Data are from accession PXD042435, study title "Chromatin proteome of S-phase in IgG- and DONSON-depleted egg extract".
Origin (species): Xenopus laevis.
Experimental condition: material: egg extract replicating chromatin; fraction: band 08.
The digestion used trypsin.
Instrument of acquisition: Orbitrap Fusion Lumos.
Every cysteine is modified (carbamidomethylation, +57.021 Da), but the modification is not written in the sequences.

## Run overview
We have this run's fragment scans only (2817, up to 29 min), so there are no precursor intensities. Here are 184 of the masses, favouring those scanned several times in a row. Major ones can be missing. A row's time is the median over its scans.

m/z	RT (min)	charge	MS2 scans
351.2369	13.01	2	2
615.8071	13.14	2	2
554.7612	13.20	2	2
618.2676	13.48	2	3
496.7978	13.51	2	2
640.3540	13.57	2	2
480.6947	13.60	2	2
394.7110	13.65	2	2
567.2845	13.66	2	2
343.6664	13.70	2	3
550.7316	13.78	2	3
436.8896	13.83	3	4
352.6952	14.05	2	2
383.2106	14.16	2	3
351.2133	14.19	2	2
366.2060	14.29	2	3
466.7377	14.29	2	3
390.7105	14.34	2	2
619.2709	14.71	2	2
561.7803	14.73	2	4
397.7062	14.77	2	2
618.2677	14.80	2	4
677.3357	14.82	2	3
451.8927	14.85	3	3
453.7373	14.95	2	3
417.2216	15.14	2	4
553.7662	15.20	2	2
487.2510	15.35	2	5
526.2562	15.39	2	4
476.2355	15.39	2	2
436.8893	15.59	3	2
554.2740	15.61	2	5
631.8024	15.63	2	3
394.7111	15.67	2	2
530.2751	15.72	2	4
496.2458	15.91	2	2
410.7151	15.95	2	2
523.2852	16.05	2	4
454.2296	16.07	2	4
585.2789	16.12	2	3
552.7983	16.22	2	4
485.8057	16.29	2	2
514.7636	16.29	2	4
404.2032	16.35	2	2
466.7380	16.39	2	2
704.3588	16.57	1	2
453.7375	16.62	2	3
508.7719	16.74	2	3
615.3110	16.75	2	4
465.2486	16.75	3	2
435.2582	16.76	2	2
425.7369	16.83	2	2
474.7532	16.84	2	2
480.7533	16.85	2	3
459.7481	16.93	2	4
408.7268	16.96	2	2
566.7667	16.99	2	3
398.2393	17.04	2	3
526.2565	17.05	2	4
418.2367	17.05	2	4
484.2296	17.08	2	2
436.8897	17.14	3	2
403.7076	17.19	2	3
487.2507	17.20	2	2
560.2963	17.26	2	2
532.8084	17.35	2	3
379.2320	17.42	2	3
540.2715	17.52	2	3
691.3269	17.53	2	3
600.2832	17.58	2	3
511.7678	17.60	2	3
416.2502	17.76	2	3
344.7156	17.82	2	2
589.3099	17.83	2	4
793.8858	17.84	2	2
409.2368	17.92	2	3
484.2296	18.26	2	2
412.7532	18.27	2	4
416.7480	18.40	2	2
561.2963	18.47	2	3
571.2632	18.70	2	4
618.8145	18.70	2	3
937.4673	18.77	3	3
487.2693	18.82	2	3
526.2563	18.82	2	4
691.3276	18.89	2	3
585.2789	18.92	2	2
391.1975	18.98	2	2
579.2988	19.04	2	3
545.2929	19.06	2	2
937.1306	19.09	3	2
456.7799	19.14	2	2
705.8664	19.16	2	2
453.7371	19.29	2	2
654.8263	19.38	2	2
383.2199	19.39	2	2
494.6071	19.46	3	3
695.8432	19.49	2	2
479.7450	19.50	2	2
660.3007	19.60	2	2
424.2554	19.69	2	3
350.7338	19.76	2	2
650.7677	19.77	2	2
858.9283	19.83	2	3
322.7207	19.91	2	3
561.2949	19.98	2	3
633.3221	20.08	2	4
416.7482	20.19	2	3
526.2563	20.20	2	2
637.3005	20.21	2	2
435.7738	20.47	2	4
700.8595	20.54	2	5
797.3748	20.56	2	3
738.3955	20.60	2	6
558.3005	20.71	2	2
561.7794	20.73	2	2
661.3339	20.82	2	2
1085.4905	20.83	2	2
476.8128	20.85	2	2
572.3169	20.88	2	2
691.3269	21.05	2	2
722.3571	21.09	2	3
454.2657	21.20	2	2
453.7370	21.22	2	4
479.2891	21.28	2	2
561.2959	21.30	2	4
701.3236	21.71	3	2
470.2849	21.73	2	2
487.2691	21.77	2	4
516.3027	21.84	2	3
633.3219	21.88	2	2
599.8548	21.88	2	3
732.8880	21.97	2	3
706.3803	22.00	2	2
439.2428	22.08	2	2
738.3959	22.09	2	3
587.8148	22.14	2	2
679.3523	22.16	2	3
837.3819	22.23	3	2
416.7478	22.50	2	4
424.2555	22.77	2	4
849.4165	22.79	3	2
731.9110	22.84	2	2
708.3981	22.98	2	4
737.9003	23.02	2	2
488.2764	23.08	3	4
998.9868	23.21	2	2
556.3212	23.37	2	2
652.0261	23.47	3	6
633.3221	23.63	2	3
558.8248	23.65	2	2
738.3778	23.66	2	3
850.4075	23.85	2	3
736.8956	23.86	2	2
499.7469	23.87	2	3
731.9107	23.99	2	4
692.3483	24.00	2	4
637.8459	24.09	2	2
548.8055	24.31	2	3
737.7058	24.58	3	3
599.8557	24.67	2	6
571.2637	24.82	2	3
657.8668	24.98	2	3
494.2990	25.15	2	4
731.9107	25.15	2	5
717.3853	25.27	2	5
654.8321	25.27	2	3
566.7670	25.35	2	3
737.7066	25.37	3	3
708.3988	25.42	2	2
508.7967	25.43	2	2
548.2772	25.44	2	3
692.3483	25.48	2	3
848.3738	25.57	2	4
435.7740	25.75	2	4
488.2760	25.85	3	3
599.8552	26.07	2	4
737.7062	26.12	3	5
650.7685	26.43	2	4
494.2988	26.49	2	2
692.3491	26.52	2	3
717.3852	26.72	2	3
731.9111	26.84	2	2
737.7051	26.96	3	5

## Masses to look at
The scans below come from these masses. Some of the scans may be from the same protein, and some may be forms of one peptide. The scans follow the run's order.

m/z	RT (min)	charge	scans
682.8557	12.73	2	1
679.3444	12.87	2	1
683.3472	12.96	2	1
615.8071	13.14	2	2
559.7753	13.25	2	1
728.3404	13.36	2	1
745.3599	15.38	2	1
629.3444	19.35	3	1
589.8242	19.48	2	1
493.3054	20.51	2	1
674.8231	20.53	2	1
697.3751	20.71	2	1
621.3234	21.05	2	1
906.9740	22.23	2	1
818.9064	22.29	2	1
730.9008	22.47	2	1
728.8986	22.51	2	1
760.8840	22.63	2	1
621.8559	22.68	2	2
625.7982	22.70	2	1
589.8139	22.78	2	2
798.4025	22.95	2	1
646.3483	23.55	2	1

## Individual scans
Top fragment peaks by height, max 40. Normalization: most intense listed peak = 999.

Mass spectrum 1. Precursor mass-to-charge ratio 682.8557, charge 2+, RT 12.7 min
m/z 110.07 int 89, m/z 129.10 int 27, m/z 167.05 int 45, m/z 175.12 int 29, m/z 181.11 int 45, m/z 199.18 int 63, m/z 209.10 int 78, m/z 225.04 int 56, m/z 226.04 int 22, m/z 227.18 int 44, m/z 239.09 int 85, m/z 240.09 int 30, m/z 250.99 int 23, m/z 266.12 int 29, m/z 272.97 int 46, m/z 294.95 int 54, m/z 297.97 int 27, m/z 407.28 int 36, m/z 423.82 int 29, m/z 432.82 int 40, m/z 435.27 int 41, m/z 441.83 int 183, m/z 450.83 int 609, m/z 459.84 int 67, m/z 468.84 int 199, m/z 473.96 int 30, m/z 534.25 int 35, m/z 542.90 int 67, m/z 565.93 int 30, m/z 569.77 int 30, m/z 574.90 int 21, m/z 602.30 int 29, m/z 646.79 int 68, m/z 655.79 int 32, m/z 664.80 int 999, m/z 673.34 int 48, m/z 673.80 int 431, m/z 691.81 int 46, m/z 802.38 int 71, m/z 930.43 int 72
Best hit: LIAHQEAAANNGR (0.90)
Explained peaks: 110.07 H immonium, 930.43 y9, 802.38 y8, 199.18 a2, 673.34 y7, 227.18 b2, 435.27 b4, 407.28 a4, 534.25 y10++, 569.77 y11++, 175.12 y1, 602.30 y6

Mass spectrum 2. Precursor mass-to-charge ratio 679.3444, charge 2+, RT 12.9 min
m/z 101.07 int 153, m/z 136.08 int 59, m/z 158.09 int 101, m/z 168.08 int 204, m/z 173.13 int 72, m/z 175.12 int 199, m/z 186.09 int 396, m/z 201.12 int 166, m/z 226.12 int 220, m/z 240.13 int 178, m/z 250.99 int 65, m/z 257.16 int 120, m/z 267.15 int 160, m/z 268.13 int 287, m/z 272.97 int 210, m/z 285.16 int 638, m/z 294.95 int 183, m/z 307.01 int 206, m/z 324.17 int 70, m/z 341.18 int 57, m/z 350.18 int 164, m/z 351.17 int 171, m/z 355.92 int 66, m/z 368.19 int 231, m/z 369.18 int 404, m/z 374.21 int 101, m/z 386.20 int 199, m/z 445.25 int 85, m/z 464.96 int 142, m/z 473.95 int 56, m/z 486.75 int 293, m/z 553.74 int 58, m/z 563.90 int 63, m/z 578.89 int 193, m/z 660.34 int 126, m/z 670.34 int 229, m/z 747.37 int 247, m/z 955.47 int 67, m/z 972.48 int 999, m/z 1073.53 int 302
Best hit: QGVTPQSNTAAQR (0.99)
Explained peaks: 972.48 y9, 285.16 b3, 369.18 b4-NH3, 186.09 b2, 1073.53 y10, 486.75 y9++, 268.13 b3-NH3, 747.37 y7, 368.19 b4-H2O, 670.34 p-H2O++, 226.12 internal PQ, 168.08 b2-H2O, 386.20 b4, 175.12 y1, 201.12 internal VT, 267.15 b3-H2O, 101.07 a1, 660.34 y6, 257.16 a3, 158.09 a2, 374.21 y3, 445.25 y4, 173.13 internal VT-CO

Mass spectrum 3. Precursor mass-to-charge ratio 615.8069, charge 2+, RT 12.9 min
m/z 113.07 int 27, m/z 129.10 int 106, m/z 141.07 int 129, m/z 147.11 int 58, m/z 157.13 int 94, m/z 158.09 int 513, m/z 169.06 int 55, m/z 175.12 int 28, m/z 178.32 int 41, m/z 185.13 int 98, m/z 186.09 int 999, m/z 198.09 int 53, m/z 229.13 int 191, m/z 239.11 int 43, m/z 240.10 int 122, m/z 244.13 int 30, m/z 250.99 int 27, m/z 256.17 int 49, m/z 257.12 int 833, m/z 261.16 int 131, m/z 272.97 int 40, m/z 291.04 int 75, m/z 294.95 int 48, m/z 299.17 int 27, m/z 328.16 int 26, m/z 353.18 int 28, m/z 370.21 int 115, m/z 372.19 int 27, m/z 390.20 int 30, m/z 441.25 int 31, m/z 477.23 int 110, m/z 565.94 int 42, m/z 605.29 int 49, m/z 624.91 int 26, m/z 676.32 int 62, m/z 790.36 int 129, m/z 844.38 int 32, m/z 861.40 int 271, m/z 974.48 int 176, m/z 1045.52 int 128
Best hit: NAALANAQSENK (0.99)
Explained peaks: 186.09 b2, 257.12 b3, 158.09 a2, 861.40 y8, 229.13 a3, 974.48 y9, 261.16 y2, 790.36 y7, 1045.52 y10, 240.10 b3-NH3, 370.21 b4, 477.23 y4, 129.10 y1-H2O, 185.13 internal AL, 157.13 internal AL-CO, 676.32 y6, 147.11 y1, 169.06 b2-NH3, 605.29 y5, 256.17 internal AAL, 239.11 b3-H2O, 844.38 y8-NH3, 441.25 b5, 244.13 y2-NH3, 390.20 y3, 353.18 b4-NH3, 299.17 internal LAN, 372.19 y3-H2O

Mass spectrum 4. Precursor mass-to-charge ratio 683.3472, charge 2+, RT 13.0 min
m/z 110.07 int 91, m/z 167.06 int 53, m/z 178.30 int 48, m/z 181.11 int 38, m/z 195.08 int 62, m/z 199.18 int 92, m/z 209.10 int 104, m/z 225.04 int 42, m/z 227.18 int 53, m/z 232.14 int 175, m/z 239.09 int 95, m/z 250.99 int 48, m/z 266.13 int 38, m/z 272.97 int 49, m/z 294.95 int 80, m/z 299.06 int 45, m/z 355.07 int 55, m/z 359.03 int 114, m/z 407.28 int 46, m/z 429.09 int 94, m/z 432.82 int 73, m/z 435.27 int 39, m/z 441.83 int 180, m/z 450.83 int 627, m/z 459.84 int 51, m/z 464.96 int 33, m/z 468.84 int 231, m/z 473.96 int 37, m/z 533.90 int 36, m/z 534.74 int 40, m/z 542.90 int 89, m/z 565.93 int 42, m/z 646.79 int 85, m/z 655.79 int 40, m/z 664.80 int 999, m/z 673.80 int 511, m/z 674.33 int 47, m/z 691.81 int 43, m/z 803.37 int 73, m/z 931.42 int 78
Compared with scan 1, this peptide measures about 0.98 Da heavier. The peaks in common include scan 1's b2 and b4. Moved by the same mass, divided by the ion's charge: that scan's y7 to 674.33, y8 to 803.37, y9 to 931.42, y10++ to 534.74.
Best hit: LIAHQEAAANN[+0.9840]GR (0.80)
Explained peaks: 232.14 y2, 199.18 a2, 110.07 H immonium, 931.42 y9, 803.37 y8, 227.18 b2, 674.33 y7, 407.28 a4, 534.74 y10++, 435.27 b4

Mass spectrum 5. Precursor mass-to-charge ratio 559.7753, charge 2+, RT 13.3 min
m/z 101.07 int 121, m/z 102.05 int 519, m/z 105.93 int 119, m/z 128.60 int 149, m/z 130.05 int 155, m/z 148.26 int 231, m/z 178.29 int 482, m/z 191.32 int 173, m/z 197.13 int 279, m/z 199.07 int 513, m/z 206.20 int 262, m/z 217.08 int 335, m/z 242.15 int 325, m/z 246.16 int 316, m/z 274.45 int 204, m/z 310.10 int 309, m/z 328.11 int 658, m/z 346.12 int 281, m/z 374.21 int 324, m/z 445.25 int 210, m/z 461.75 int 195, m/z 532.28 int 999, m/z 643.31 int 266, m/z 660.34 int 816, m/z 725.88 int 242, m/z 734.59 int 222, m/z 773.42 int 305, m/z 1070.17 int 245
Best hit: ESELQSAQAR (0.99)
Explained peaks: 532.28 y5, 660.34 y6, 328.11 b3-H2O, 102.05 a1, 199.07 b2-H2O, 217.08 b2, 242.15 internal LQ, 374.21 y3, 246.16 y2, 773.42 y7, 346.12 b3, 643.31 y6-NH3, 445.25 y4, 101.07 Q immonium

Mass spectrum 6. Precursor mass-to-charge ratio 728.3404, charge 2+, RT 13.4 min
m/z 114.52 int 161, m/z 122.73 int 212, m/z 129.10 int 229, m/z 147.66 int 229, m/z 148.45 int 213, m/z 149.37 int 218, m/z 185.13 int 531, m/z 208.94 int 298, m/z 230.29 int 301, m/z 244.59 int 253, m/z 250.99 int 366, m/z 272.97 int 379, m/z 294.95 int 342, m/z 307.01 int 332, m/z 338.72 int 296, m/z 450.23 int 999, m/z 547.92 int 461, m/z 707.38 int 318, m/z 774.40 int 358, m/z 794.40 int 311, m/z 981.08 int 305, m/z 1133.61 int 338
Best hit: LASEM[+15.9949]NSSAVSSTR (0.90)
Explained peaks: 450.23 y4, 185.13 b2, 707.38 y7, 794.40 y8

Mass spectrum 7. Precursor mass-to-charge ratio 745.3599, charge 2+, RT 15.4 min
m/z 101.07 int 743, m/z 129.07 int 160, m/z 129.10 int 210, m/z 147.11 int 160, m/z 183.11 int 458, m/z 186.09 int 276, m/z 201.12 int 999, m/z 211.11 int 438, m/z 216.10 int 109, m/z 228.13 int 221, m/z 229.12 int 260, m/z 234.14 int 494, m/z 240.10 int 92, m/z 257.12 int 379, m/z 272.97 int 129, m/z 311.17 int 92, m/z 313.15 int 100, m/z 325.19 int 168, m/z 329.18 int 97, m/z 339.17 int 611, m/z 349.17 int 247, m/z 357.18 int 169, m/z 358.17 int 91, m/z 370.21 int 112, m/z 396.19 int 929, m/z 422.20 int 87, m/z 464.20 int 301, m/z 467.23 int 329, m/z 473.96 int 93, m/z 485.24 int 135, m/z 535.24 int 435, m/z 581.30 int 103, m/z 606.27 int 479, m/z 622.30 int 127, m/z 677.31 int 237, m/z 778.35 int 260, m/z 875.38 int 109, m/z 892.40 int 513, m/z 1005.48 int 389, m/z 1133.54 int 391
Best hit: EVQGALNTAAADDSK (0.99)
Explained peaks: 201.12 a2, 396.19 b4-H2O, 101.07 Q immonium, 339.17 b3-H2O, 892.40 y9, 234.14 y2, 606.27 y6, 211.11 b2-H2O, 535.24 y5, 1133.54 y12, 1005.48 y10, 257.12 internal QGA, 467.23 b5-H2O, 464.20 y4, 186.09 internal QG, 778.35 y8, 229.12 b2, 349.17 y3, 677.31 y7, 228.13 internal VQ, 129.10 y1-H2O, 357.18 b3, 147.11 y1, 129.07 internal GA, 485.24 b5, 622.30 y13-H2O++, 370.21 internal QGAL, 875.38 y9-NH3, 216.10 internal NT, 581.30 b6-NH3, 329.18 a3, 358.17 internal NTAA

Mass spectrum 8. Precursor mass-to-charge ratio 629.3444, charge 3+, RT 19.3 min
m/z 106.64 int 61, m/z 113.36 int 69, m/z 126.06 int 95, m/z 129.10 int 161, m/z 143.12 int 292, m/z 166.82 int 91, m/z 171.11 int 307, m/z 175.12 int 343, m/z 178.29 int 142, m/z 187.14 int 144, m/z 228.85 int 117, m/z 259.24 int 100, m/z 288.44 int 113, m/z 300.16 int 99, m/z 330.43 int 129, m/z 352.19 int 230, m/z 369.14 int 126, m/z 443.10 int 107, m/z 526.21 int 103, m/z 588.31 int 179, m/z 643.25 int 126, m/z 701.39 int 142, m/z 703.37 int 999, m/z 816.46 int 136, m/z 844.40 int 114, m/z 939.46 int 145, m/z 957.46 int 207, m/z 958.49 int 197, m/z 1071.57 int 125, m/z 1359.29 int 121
Best hit: IFHSNTGSLLLPSDTKR (0.90)
Explained peaks: 703.37 y6, 175.12 y1, 352.19 y6++, 957.46 b9, 588.31 y5-H2O, 939.46 b9-H2O, 701.39 y13++, 816.46 y7, 844.40 b8

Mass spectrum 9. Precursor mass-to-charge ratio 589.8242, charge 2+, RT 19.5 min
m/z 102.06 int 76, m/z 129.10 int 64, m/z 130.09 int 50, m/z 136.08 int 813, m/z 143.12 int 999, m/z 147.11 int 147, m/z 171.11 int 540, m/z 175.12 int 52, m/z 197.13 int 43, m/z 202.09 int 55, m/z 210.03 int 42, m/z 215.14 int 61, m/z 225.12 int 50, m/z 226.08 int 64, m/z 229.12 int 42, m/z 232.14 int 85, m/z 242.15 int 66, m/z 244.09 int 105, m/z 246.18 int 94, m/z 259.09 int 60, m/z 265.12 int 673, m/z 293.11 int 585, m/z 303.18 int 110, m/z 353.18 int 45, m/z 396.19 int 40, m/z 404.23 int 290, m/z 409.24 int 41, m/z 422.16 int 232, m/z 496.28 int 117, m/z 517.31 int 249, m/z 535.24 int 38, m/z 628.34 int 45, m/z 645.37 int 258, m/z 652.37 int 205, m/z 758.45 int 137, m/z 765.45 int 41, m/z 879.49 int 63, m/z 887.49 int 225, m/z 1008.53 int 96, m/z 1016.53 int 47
Best hit: AVENLGVSYVK (0.99)
Explained peaks: 143.12 a2, 136.08 Y immonium, 171.11 b2, 652.37 y6, 147.11 y1, 496.28 y4, 244.09 internal EN, 1008.53 y9, 246.18 y2, 102.06 E immonium, 129.10 y1-H2O, 226.08 internal EN-H2O, 879.49 y8, 130.09 y1-NH3, 229.12 internal VE, 409.24 y3, 765.45 y7, 396.19 b4-H2O
Probably co-isolated: YEELQITAGR (2+, m/z 590.30): 175.12 y1, 232.14 y2, 293.11 b2, 303.18 y3, 404.23 y4, 422.16 b3, 517.31 y5, 535.24 b4, 645.37 y6, 758.45 y7, 887.49 y8, 1016.53 y9

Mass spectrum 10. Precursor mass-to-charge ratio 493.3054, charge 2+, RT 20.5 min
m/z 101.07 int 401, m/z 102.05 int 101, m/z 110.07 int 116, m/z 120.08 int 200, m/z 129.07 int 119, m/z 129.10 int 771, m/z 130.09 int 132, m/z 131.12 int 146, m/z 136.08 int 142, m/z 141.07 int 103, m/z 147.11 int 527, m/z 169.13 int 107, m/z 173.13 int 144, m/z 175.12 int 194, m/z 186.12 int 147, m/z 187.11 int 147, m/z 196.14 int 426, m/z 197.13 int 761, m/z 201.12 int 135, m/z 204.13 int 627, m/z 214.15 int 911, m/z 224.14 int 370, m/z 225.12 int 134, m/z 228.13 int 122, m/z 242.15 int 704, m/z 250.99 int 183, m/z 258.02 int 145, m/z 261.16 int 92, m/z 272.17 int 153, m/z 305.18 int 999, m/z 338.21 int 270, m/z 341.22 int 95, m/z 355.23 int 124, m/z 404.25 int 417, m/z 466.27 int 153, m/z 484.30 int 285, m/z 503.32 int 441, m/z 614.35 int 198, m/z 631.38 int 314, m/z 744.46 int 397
Best hit: QLLQVVTGK (0.99)
Explained peaks: 305.18 y3, 214.15 a2, 129.10 y1-H2O, 242.15 b2, 204.13 y2, 147.11 y1, 503.32 y5, 404.25 y4, 101.07 a1, 744.46 y7, 224.14 b2-H2O, 631.38 y6, 484.30 p-H2O++, 338.21 b3-NH3, 614.35 y6-NH3, 466.27 b4-NH3, 186.12 y2-H2O, 187.11 y2-NH3, 173.13 internal VT-CO, 201.12 internal VT, 225.12 b2-NH3, 130.09 y1-NH3, 355.23 b3, 228.13 internal QV, 341.22 internal LQV

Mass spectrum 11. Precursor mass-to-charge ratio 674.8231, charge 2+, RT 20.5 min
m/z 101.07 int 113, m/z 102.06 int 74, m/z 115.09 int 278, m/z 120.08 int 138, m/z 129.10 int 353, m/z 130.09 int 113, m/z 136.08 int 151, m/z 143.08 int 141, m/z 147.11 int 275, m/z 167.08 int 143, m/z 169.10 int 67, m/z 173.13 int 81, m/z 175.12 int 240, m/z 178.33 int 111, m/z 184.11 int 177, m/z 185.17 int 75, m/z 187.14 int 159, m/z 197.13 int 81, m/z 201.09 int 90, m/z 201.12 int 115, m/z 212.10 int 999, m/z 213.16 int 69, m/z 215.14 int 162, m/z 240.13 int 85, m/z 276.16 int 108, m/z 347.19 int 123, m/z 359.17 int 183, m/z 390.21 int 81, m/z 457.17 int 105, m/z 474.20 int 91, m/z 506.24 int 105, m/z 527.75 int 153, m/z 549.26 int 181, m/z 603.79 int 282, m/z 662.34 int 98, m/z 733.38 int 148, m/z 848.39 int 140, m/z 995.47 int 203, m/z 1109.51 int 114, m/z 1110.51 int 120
Best hit: AAPNFDALSDAEK (0.99)
Explained peaks: 129.10 y1-H2O, 603.79 y11++, 115.09 a2, 147.11 y1, 995.47 y9, 359.17 internal PNF, 549.26 y5, 733.38 y7, 143.08 b2, 848.39 y8, 120.08 F immonium, 347.19 y3, 1109.51 y10, 130.09 y1-NH3, 276.16 y2, 662.34 y6, 474.20 internal PNFD, 240.13 b3, 102.06 E immonium

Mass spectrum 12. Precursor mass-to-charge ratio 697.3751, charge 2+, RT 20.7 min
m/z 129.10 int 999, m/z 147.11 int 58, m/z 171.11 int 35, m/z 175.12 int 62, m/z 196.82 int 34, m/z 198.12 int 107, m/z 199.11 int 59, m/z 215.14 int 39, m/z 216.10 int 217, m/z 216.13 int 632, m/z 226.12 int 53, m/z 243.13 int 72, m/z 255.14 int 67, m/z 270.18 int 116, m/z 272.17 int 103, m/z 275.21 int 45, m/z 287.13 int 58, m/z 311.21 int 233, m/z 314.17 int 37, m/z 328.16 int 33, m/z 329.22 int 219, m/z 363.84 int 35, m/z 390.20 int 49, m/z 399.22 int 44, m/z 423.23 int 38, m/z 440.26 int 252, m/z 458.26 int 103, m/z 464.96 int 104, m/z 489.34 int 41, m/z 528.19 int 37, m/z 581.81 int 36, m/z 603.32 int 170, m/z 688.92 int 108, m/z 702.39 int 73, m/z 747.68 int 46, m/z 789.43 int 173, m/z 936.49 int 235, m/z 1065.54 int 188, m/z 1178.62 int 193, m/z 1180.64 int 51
Best hit: SKLEFSVYPAPR (0.99)
Explained peaks: 216.13 b2, 440.26 y4, 936.49 y8, 311.21 b3-H2O, 329.22 b3, 1178.62 y10, 1065.54 y9, 789.43 y7, 603.32 y5, 198.12 b2-H2O, 458.26 b4, 272.17 y2, 702.39 y6, 243.13 internal LE, 255.14 y2-NH3, 175.12 y1, 199.11 b2-NH3, 390.20 internal LEF, 215.14 internal LE-CO, 423.23 y4-NH3

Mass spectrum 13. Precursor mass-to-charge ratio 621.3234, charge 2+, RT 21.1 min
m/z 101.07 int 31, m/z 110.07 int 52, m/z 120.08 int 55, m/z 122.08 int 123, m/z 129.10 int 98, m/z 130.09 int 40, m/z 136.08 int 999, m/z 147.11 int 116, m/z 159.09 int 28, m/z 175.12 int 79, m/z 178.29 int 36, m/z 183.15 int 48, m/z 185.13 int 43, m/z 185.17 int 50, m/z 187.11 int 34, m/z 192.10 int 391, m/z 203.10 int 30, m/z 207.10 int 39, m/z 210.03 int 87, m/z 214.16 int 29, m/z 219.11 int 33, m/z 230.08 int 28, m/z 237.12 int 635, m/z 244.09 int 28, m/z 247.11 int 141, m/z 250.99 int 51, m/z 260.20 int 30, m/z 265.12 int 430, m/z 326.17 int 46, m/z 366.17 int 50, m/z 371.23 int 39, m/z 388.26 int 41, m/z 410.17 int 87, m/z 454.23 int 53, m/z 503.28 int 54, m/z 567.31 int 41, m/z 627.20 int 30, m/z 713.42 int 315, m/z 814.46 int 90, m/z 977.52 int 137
Best hit: YTYTPIDQLK (0.99)
Explained peaks: 136.08 Y immonium, 237.12 a2, 265.12 b2, 713.42 y6, 247.11 b2-H2O, 977.52 y8, 147.11 y1, 129.10 y1-H2O, 814.46 y7, 410.17 b3-H2O, 503.28 y4, 454.23 internal PIDQ, 366.17 internal TYT, 326.17 internal PID, 567.31 internal PIDQL, 388.26 y3, 130.09 y1-NH3, 371.23 y3-NH3, 101.07 Q immonium, 260.20 y2, 244.09 internal DQ

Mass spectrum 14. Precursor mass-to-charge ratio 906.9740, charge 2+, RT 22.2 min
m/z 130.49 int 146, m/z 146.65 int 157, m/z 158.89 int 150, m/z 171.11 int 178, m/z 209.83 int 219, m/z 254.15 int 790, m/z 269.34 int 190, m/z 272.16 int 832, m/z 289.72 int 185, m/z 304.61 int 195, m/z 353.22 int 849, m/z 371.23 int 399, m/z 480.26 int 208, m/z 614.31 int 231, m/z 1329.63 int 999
Best hit: GITVLPESNSDVQGLQR (0.90)
Explained peaks: 1329.63 y12, 353.22 b4-H2O, 272.16 b3, 254.15 b3-H2O, 371.23 b4, 171.11 b2

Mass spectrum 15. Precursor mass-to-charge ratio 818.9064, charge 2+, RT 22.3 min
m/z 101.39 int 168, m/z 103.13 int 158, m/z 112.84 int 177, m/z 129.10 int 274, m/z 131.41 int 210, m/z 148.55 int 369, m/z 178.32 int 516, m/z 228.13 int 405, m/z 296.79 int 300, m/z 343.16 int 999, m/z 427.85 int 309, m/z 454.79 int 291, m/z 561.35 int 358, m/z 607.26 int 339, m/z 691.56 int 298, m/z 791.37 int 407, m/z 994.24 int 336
Best hit: LNDLQYVAISEDEK (0.90)
Explained peaks: 343.16 b3, 791.37 y7, 228.13 b2, 607.26 y5, 129.10 y1-H2O

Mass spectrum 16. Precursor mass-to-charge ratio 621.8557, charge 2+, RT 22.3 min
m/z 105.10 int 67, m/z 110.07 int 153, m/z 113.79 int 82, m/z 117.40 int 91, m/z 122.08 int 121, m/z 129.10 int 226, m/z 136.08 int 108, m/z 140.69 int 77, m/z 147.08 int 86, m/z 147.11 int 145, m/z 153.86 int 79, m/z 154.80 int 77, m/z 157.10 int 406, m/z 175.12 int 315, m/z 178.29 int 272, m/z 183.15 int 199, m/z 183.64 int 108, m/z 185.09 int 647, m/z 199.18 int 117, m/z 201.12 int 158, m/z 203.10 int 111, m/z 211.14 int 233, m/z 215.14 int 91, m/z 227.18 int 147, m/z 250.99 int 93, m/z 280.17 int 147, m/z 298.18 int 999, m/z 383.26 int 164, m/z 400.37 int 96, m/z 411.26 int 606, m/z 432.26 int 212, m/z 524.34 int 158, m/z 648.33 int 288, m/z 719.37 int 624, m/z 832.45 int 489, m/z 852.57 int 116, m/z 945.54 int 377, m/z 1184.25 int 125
Best hit: SPILIATDVASR (0.99)
Explained peaks: 298.18 b3, 185.09 b2, 719.37 y7, 411.26 b4, 832.45 y8, 157.10 a2, 945.54 y9, 175.12 y1, 648.33 y6, 211.14 internal PI, 432.26 y4, 183.15 internal PI-CO, 383.26 a4, 524.34 b5, 280.17 b3-H2O, 227.18 internal IL, 199.18 internal IL-CO

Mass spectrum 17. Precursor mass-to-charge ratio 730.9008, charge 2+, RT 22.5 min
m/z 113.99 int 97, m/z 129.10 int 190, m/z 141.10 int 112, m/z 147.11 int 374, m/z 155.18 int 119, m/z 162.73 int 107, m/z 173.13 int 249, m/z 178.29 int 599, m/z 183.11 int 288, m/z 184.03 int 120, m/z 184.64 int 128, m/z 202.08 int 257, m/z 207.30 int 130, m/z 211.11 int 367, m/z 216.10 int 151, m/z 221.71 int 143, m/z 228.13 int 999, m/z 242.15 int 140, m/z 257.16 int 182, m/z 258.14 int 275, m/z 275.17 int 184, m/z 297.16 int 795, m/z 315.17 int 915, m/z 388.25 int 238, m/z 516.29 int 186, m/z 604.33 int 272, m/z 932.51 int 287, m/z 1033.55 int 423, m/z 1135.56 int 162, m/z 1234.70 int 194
Best hit: INSLTSQLSELQK (0.99)
Explained peaks: 228.13 b2, 315.17 b3, 297.16 b3-H2O, 1033.55 y9, 147.11 y1, 211.11 b2-NH3, 258.14 y2-NH3, 604.33 y5, 202.08 internal NS, 388.25 y3, 129.10 y1-H2O, 275.17 y2, 257.16 y2-H2O, 216.10 internal SQ, 242.15 internal QL

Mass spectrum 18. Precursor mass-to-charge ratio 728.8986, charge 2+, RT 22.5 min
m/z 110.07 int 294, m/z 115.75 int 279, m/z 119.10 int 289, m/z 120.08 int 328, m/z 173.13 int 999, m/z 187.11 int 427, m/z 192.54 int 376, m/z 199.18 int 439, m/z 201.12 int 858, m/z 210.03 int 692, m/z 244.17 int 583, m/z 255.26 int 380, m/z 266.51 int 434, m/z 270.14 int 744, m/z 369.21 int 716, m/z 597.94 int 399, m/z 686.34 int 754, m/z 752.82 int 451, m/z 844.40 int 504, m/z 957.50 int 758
Best hit: SLSVLAVTPESEPK (0.90)
Explained peaks: 173.13 a2, 201.12 b2, 957.50 y9, 686.34 y6, 270.14 b3-H2O, 369.21 b4-H2O, 244.17 y2, 187.11 internal SV

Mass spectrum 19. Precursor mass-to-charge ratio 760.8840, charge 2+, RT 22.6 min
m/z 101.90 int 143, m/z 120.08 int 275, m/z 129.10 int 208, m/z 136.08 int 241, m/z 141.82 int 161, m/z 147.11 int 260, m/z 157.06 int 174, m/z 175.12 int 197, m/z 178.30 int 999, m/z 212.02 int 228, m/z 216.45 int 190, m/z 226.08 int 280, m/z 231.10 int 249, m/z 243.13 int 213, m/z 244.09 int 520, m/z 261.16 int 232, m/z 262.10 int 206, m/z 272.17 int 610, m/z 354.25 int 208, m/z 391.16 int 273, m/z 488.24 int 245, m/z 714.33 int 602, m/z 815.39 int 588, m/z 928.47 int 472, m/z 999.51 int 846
Best hit: SSSFLAITPESEPR (0.99)
Explained peaks: 999.51 y9, 272.17 y2, 714.33 y6, 815.39 y7, 244.09 b3-H2O, 928.47 y8, 120.08 F immonium, 391.16 b4-H2O, 488.24 y4, 261.16 internal FL, 262.10 b3, 175.12 y1, 157.06 b2-H2O

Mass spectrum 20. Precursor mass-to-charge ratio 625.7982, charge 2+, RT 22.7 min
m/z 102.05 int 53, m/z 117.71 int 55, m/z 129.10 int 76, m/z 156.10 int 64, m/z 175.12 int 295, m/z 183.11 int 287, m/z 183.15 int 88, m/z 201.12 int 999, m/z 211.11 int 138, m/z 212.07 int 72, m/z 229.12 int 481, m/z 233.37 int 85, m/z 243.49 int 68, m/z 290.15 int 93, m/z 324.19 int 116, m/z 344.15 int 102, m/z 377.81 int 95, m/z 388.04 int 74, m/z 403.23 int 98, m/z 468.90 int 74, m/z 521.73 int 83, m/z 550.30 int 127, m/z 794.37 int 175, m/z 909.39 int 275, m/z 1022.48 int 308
Best hit: EVLDDEFLDR (0.99)
Explained peaks: 201.12 a2, 229.12 b2, 1022.48 y8, 175.12 y1, 909.39 y7, 794.37 y6, 211.11 b2-H2O, 550.30 y4, 324.19 b3-H2O, 344.15 internal LDD, 403.23 y3, 290.15 y2, 102.05 a1

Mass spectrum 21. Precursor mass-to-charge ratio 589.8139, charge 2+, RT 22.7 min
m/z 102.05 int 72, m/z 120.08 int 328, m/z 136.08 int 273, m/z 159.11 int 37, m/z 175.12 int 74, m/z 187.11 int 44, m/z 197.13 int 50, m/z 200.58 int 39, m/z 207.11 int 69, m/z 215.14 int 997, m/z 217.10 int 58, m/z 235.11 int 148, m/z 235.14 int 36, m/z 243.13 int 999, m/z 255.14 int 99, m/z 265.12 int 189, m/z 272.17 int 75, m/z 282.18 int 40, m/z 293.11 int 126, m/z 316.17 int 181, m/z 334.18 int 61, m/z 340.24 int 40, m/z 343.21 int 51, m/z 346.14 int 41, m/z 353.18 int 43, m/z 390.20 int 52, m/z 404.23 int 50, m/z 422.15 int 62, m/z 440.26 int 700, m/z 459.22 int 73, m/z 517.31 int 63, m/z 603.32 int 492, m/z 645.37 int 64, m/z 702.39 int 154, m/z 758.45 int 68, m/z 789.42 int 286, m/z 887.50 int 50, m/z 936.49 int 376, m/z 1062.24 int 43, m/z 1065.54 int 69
Against scan 12, this peptide measures about 215.12 Da lighter. Shared peaks include scan 12's y1, y2, y4, y5, y6, y7, y8 and y9. Moved by the same mass: scan 12's b4 to 243.13 (b2 here).
Best hit: LEFSVYPAPR (0.99)
Explained peaks: 243.13 b2, 215.14 a2, 440.26 y4, 603.32 y5, 936.49 y8, 120.08 F immonium, 789.42 y7, 136.08 Y immonium, 316.17 internal FSV-H2O, 702.39 y6, 235.11 internal FS, 255.14 y2-NH3, 272.17 y2, 175.12 y1, 459.22 b4-H2O, 102.05 E immonium, 1065.54 y9, 207.11 internal FS-CO, 334.18 internal FSV, 217.10 internal FS-H2O, 390.20 b3, 343.21 y3, 187.11 internal SV, 159.11 internal SV-CO
Probably co-isolated: YEELQITAGR (2+, m/z 590.30): 293.11 b2, 404.23 y4, 422.15 b3, 517.31 y5, 758.45 y7

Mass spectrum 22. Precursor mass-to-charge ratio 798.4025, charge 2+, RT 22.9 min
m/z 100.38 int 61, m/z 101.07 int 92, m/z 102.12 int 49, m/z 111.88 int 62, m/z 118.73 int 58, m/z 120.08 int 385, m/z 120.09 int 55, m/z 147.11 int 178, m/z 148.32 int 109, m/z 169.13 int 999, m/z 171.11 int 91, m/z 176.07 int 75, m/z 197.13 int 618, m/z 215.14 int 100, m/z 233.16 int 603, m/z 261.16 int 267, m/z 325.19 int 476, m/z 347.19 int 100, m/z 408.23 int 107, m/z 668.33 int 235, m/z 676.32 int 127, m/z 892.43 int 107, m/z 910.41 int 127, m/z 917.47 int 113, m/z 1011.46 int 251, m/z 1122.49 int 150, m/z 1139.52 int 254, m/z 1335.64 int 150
Best hit: IFPVQTSFAEEAEK (0.99)
Explained peaks: 169.13 internal PV-CO, 197.13 internal PV, 233.16 a2, 325.19 internal PVQ, 120.08 F immonium, 261.16 b2, 1139.52 y10, 1011.46 y9, 668.33 y12++, 147.11 y1, 1122.49 y10-NH3, 1335.64 y12, 910.41 y8, 347.19 y3, 101.07 Q immonium

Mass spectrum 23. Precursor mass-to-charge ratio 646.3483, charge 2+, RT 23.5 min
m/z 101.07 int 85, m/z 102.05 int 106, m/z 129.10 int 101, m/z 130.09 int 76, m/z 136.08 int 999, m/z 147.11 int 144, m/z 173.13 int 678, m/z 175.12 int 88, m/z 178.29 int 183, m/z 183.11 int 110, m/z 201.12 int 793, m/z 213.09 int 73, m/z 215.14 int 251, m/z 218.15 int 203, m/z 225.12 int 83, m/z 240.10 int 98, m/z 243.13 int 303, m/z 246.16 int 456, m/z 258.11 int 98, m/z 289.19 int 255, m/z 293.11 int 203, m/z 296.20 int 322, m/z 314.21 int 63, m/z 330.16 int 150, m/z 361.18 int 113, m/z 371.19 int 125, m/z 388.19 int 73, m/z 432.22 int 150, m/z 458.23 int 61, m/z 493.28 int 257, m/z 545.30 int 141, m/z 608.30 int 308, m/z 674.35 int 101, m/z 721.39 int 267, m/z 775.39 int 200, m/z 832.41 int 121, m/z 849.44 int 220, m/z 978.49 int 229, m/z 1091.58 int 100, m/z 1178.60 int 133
Best hit: ISLEQIDGFAAK (0.99)
Explained peaks: 201.12 b2, 173.13 a2, 296.20 b3-H2O, 608.30 y6, 243.13 internal LE, 721.39 y7, 493.28 y5, 289.19 y3, 215.14 internal LE-CO, 978.49 y9, 849.44 y8, 218.15 y2, 330.16 internal SLE, 147.11 y1, 1178.60 y11, 371.19 internal LEQ, 832.41 y8-NH3, 183.11 b2-H2O, 102.05 E immonium, 129.10 y1-H2O, 1091.58 y10, 258.11 internal EQ, 240.10 internal EQ-H2O, 101.07 Q immonium, 225.12 internal LE-H2O, 130.09 y1-NH3, 314.21 b3, 458.23 internal SLEQ

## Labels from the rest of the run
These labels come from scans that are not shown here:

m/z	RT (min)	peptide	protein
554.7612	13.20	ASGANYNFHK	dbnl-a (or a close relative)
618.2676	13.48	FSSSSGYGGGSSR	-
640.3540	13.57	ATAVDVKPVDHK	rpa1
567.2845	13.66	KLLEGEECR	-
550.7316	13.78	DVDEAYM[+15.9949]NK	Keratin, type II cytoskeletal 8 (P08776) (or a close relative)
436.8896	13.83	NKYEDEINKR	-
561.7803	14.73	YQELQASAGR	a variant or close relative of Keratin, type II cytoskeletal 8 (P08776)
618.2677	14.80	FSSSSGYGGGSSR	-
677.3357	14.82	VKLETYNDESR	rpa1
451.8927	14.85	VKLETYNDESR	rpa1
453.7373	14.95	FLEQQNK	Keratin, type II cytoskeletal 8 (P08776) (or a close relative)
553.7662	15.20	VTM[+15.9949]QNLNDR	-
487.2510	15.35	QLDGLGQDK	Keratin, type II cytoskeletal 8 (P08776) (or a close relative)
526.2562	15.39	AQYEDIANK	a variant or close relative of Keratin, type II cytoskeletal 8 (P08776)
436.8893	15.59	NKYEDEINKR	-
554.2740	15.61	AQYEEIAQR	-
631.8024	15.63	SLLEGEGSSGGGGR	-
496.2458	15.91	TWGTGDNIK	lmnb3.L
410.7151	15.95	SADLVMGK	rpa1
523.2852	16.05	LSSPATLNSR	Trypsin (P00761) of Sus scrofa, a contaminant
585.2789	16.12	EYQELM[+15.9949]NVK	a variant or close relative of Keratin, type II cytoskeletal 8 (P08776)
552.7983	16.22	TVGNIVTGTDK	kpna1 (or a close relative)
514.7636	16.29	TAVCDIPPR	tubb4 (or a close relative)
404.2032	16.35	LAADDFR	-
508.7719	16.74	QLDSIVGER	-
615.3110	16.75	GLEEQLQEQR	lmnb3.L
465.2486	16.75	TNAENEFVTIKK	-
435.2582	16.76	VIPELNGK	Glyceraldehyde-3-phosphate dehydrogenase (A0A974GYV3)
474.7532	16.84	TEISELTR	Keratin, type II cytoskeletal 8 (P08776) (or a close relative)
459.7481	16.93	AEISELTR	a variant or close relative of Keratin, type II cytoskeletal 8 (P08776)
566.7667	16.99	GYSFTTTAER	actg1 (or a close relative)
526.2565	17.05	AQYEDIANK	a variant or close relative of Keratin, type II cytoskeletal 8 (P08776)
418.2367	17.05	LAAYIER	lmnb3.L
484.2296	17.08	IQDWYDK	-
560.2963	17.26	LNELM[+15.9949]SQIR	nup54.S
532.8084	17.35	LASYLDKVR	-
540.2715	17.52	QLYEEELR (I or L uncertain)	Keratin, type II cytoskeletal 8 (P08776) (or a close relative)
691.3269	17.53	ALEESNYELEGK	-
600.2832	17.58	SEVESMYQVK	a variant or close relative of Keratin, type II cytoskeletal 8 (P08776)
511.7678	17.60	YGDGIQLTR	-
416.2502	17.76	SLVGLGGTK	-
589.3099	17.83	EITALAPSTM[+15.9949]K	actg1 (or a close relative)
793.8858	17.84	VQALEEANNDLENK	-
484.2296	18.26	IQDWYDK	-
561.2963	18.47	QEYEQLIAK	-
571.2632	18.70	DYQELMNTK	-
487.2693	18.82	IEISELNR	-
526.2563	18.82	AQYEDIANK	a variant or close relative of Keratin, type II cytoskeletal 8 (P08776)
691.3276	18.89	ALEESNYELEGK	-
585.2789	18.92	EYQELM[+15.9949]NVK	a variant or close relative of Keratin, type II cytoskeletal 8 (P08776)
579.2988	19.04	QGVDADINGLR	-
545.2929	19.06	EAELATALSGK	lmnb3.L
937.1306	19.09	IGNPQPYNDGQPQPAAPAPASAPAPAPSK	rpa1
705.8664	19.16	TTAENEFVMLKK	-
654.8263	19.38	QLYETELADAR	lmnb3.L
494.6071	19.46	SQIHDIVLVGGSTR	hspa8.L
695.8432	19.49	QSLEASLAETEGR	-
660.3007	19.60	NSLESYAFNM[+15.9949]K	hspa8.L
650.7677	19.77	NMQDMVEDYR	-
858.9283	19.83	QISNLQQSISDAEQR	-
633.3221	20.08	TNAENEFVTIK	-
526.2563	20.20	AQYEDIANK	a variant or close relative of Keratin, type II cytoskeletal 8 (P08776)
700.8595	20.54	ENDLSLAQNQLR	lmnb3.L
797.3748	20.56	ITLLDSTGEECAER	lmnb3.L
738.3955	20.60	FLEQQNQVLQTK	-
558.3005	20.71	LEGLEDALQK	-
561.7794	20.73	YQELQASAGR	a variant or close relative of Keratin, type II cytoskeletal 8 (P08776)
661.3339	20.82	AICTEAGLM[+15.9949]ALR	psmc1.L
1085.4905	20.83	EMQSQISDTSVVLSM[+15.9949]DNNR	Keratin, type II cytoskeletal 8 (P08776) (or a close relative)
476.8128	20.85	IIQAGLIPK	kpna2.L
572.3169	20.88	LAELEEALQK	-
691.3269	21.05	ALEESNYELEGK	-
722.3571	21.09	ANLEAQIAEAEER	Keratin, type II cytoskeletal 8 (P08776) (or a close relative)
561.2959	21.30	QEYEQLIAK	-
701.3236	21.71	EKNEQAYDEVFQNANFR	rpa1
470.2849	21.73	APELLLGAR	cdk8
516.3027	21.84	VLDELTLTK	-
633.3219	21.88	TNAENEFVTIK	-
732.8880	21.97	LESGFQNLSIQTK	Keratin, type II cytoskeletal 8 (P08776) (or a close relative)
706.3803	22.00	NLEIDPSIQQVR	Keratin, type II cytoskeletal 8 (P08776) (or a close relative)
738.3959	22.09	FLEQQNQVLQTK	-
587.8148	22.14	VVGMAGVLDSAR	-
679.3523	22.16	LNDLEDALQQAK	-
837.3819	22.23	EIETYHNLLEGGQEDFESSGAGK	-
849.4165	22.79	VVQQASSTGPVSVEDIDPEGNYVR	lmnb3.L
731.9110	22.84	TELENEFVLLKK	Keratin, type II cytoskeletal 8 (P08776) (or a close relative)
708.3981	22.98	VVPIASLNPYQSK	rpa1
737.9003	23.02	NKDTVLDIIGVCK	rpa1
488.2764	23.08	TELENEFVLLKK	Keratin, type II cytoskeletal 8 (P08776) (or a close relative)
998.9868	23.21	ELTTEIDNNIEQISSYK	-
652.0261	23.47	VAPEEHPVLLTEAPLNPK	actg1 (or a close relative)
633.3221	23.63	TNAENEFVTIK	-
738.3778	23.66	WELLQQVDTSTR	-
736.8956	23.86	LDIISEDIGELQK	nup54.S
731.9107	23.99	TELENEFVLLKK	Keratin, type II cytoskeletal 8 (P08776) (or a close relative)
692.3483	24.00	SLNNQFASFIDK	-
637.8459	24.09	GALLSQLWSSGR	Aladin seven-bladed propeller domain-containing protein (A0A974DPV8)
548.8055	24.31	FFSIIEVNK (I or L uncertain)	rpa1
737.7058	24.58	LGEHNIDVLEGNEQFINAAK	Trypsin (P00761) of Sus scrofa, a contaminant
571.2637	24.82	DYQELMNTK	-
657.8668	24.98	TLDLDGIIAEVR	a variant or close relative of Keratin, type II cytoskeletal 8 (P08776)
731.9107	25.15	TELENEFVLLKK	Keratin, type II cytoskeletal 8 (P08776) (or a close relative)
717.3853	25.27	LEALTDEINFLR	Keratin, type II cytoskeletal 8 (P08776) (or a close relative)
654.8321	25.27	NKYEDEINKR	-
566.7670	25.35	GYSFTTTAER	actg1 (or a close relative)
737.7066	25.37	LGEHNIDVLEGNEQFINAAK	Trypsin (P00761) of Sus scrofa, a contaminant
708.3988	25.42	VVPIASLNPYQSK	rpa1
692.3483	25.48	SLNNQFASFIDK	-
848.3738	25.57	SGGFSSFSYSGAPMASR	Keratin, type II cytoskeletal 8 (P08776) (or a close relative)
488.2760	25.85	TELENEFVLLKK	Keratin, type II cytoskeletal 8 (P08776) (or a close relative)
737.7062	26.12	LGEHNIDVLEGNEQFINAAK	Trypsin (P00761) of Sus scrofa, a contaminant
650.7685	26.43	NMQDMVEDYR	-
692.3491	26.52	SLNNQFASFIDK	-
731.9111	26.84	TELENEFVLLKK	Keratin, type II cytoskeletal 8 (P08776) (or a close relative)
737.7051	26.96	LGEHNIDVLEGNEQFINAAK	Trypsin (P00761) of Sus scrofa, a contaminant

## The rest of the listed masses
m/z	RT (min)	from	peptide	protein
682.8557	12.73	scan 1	LIAHQEAAANNGR	ndc1
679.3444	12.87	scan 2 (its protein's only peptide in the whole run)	QGVTPQSNTAAQR	orc2 (rests on one peptide)
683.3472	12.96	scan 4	LIAHQEAAANN[+0.9840]GR (uncertain)	ndc1, if the peptide is right
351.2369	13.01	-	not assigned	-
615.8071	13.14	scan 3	NAALANAQSENK	lmnb1.L
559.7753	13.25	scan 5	ESELQSAQAR	lmnb1.L
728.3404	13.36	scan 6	LASEM[+15.9949]NSSAVSSTR	lmnb1.L
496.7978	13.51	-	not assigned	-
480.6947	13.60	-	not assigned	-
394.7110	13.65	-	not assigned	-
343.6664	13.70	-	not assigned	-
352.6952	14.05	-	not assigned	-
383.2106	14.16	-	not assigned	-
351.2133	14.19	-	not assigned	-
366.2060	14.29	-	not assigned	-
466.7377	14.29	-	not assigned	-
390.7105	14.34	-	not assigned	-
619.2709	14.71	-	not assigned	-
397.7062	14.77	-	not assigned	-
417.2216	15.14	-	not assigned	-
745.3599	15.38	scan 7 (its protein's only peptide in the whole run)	EVQGALNTAAADDSK	Chromo domain-containing protein (A0A974CMV1) (rests on one peptide)
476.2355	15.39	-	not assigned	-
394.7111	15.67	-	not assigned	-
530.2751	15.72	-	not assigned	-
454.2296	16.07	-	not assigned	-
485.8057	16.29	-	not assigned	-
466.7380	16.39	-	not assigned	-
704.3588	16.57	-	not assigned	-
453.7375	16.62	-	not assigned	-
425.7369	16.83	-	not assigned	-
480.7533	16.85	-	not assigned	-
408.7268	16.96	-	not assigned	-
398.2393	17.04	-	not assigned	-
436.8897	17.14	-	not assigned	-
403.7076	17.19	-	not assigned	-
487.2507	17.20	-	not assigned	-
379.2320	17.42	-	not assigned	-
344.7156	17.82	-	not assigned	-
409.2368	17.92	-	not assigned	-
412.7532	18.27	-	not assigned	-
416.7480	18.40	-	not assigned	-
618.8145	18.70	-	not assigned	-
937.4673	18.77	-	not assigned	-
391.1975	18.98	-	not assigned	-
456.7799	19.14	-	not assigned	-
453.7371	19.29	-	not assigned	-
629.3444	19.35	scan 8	IFHSNTGSLLLPSDTKR	xrcc6.L
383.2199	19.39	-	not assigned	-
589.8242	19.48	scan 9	AVENLGVSYVK	DNA primase large subunit (Q5HZL6)
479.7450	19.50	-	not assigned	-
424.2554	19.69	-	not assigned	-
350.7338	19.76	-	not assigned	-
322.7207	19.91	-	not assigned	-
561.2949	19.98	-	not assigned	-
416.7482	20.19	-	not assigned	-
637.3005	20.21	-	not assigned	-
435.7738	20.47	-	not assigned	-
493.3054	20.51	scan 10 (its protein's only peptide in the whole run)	QLLQVVTGK	senp1.S (rests on one peptide)
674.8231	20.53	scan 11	AAPNFDALSDAEK	anxa7
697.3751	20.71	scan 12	SKLEFSVYPAPR	a variant or close relative of tuba
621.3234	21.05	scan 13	YTYTPIDQLK	pot1.L
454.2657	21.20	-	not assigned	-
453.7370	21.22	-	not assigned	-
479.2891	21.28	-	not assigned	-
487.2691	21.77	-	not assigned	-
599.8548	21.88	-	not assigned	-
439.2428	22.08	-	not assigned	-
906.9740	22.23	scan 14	GITVLPESNSDVQGLQR	pot1.L
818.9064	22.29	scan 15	LNDLQYVAISEDEK	DNA primase large subunit (Q5HZL6)
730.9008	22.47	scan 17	INSLTSQLSELQK	lmnb1.L
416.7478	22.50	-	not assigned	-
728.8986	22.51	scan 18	SLSVLAVTPESEPK	nusap1-a (or a close relative)
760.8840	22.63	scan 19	SSSFLAITPESEPR	nusap1-a (or a close relative)
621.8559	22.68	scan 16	SPILIATDVASR	Probable ATP-dependent RNA helicase DDX5 (A0A974BU70)
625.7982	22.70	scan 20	EVLDDEFLDR	fancc.L
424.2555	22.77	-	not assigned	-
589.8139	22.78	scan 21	LEFSVYPAPR	a variant or close relative of tuba
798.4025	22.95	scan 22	IFPVQTSFAEEAEK	ndc1
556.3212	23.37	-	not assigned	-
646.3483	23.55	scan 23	ISLEQIDGFAAK	DNA primase large subunit (Q5HZL6)
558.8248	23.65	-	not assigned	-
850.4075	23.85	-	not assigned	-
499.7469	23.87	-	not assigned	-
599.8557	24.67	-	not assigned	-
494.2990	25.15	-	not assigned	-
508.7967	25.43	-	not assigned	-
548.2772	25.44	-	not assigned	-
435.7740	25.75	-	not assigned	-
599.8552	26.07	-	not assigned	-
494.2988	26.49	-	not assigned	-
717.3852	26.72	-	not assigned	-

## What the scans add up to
- Scans 1 and 22: 2 peptides of Nucleoporin NDC1 (ndc1, Q6AX31). These scans cover residues 288-301 and 368-380 of its 660 residues. Scan 4 may belong here too.
- Scans 3, 5, 6 and 17: 4 peptides of Lamin B1 L homeolog (lmnb1.L, Q8AVZ3). These scans cover residues 125-134, 146-157, 277-290 and 300-312 of its 584 residues.
- Scans 9, 15 and 23: 3 peptides of DNA primase large subunit (LOC496363, Q5HZL6). These scans cover residues 132-142, 227-240 and 352-363 of its 517 residues.
- Scans 12 and 21: 2 peptides of Tubulin alpha chain (tuba, P08537) or of its close relatives.
- Scans 13 and 14: 2 peptides of Protection of telomeres protein 1 (pot1.L, Q6XV81). These scans cover residues 15-24 and 281-297 of its 621 residues.
- Scans 18 and 19: 2 peptides of Nucleolar and spindle-associated protein 1-A (nusap1-a, Q1W1G1). These scans cover residues 339-352 and 366-379 of its 525 residues. Each could also come from a close relative.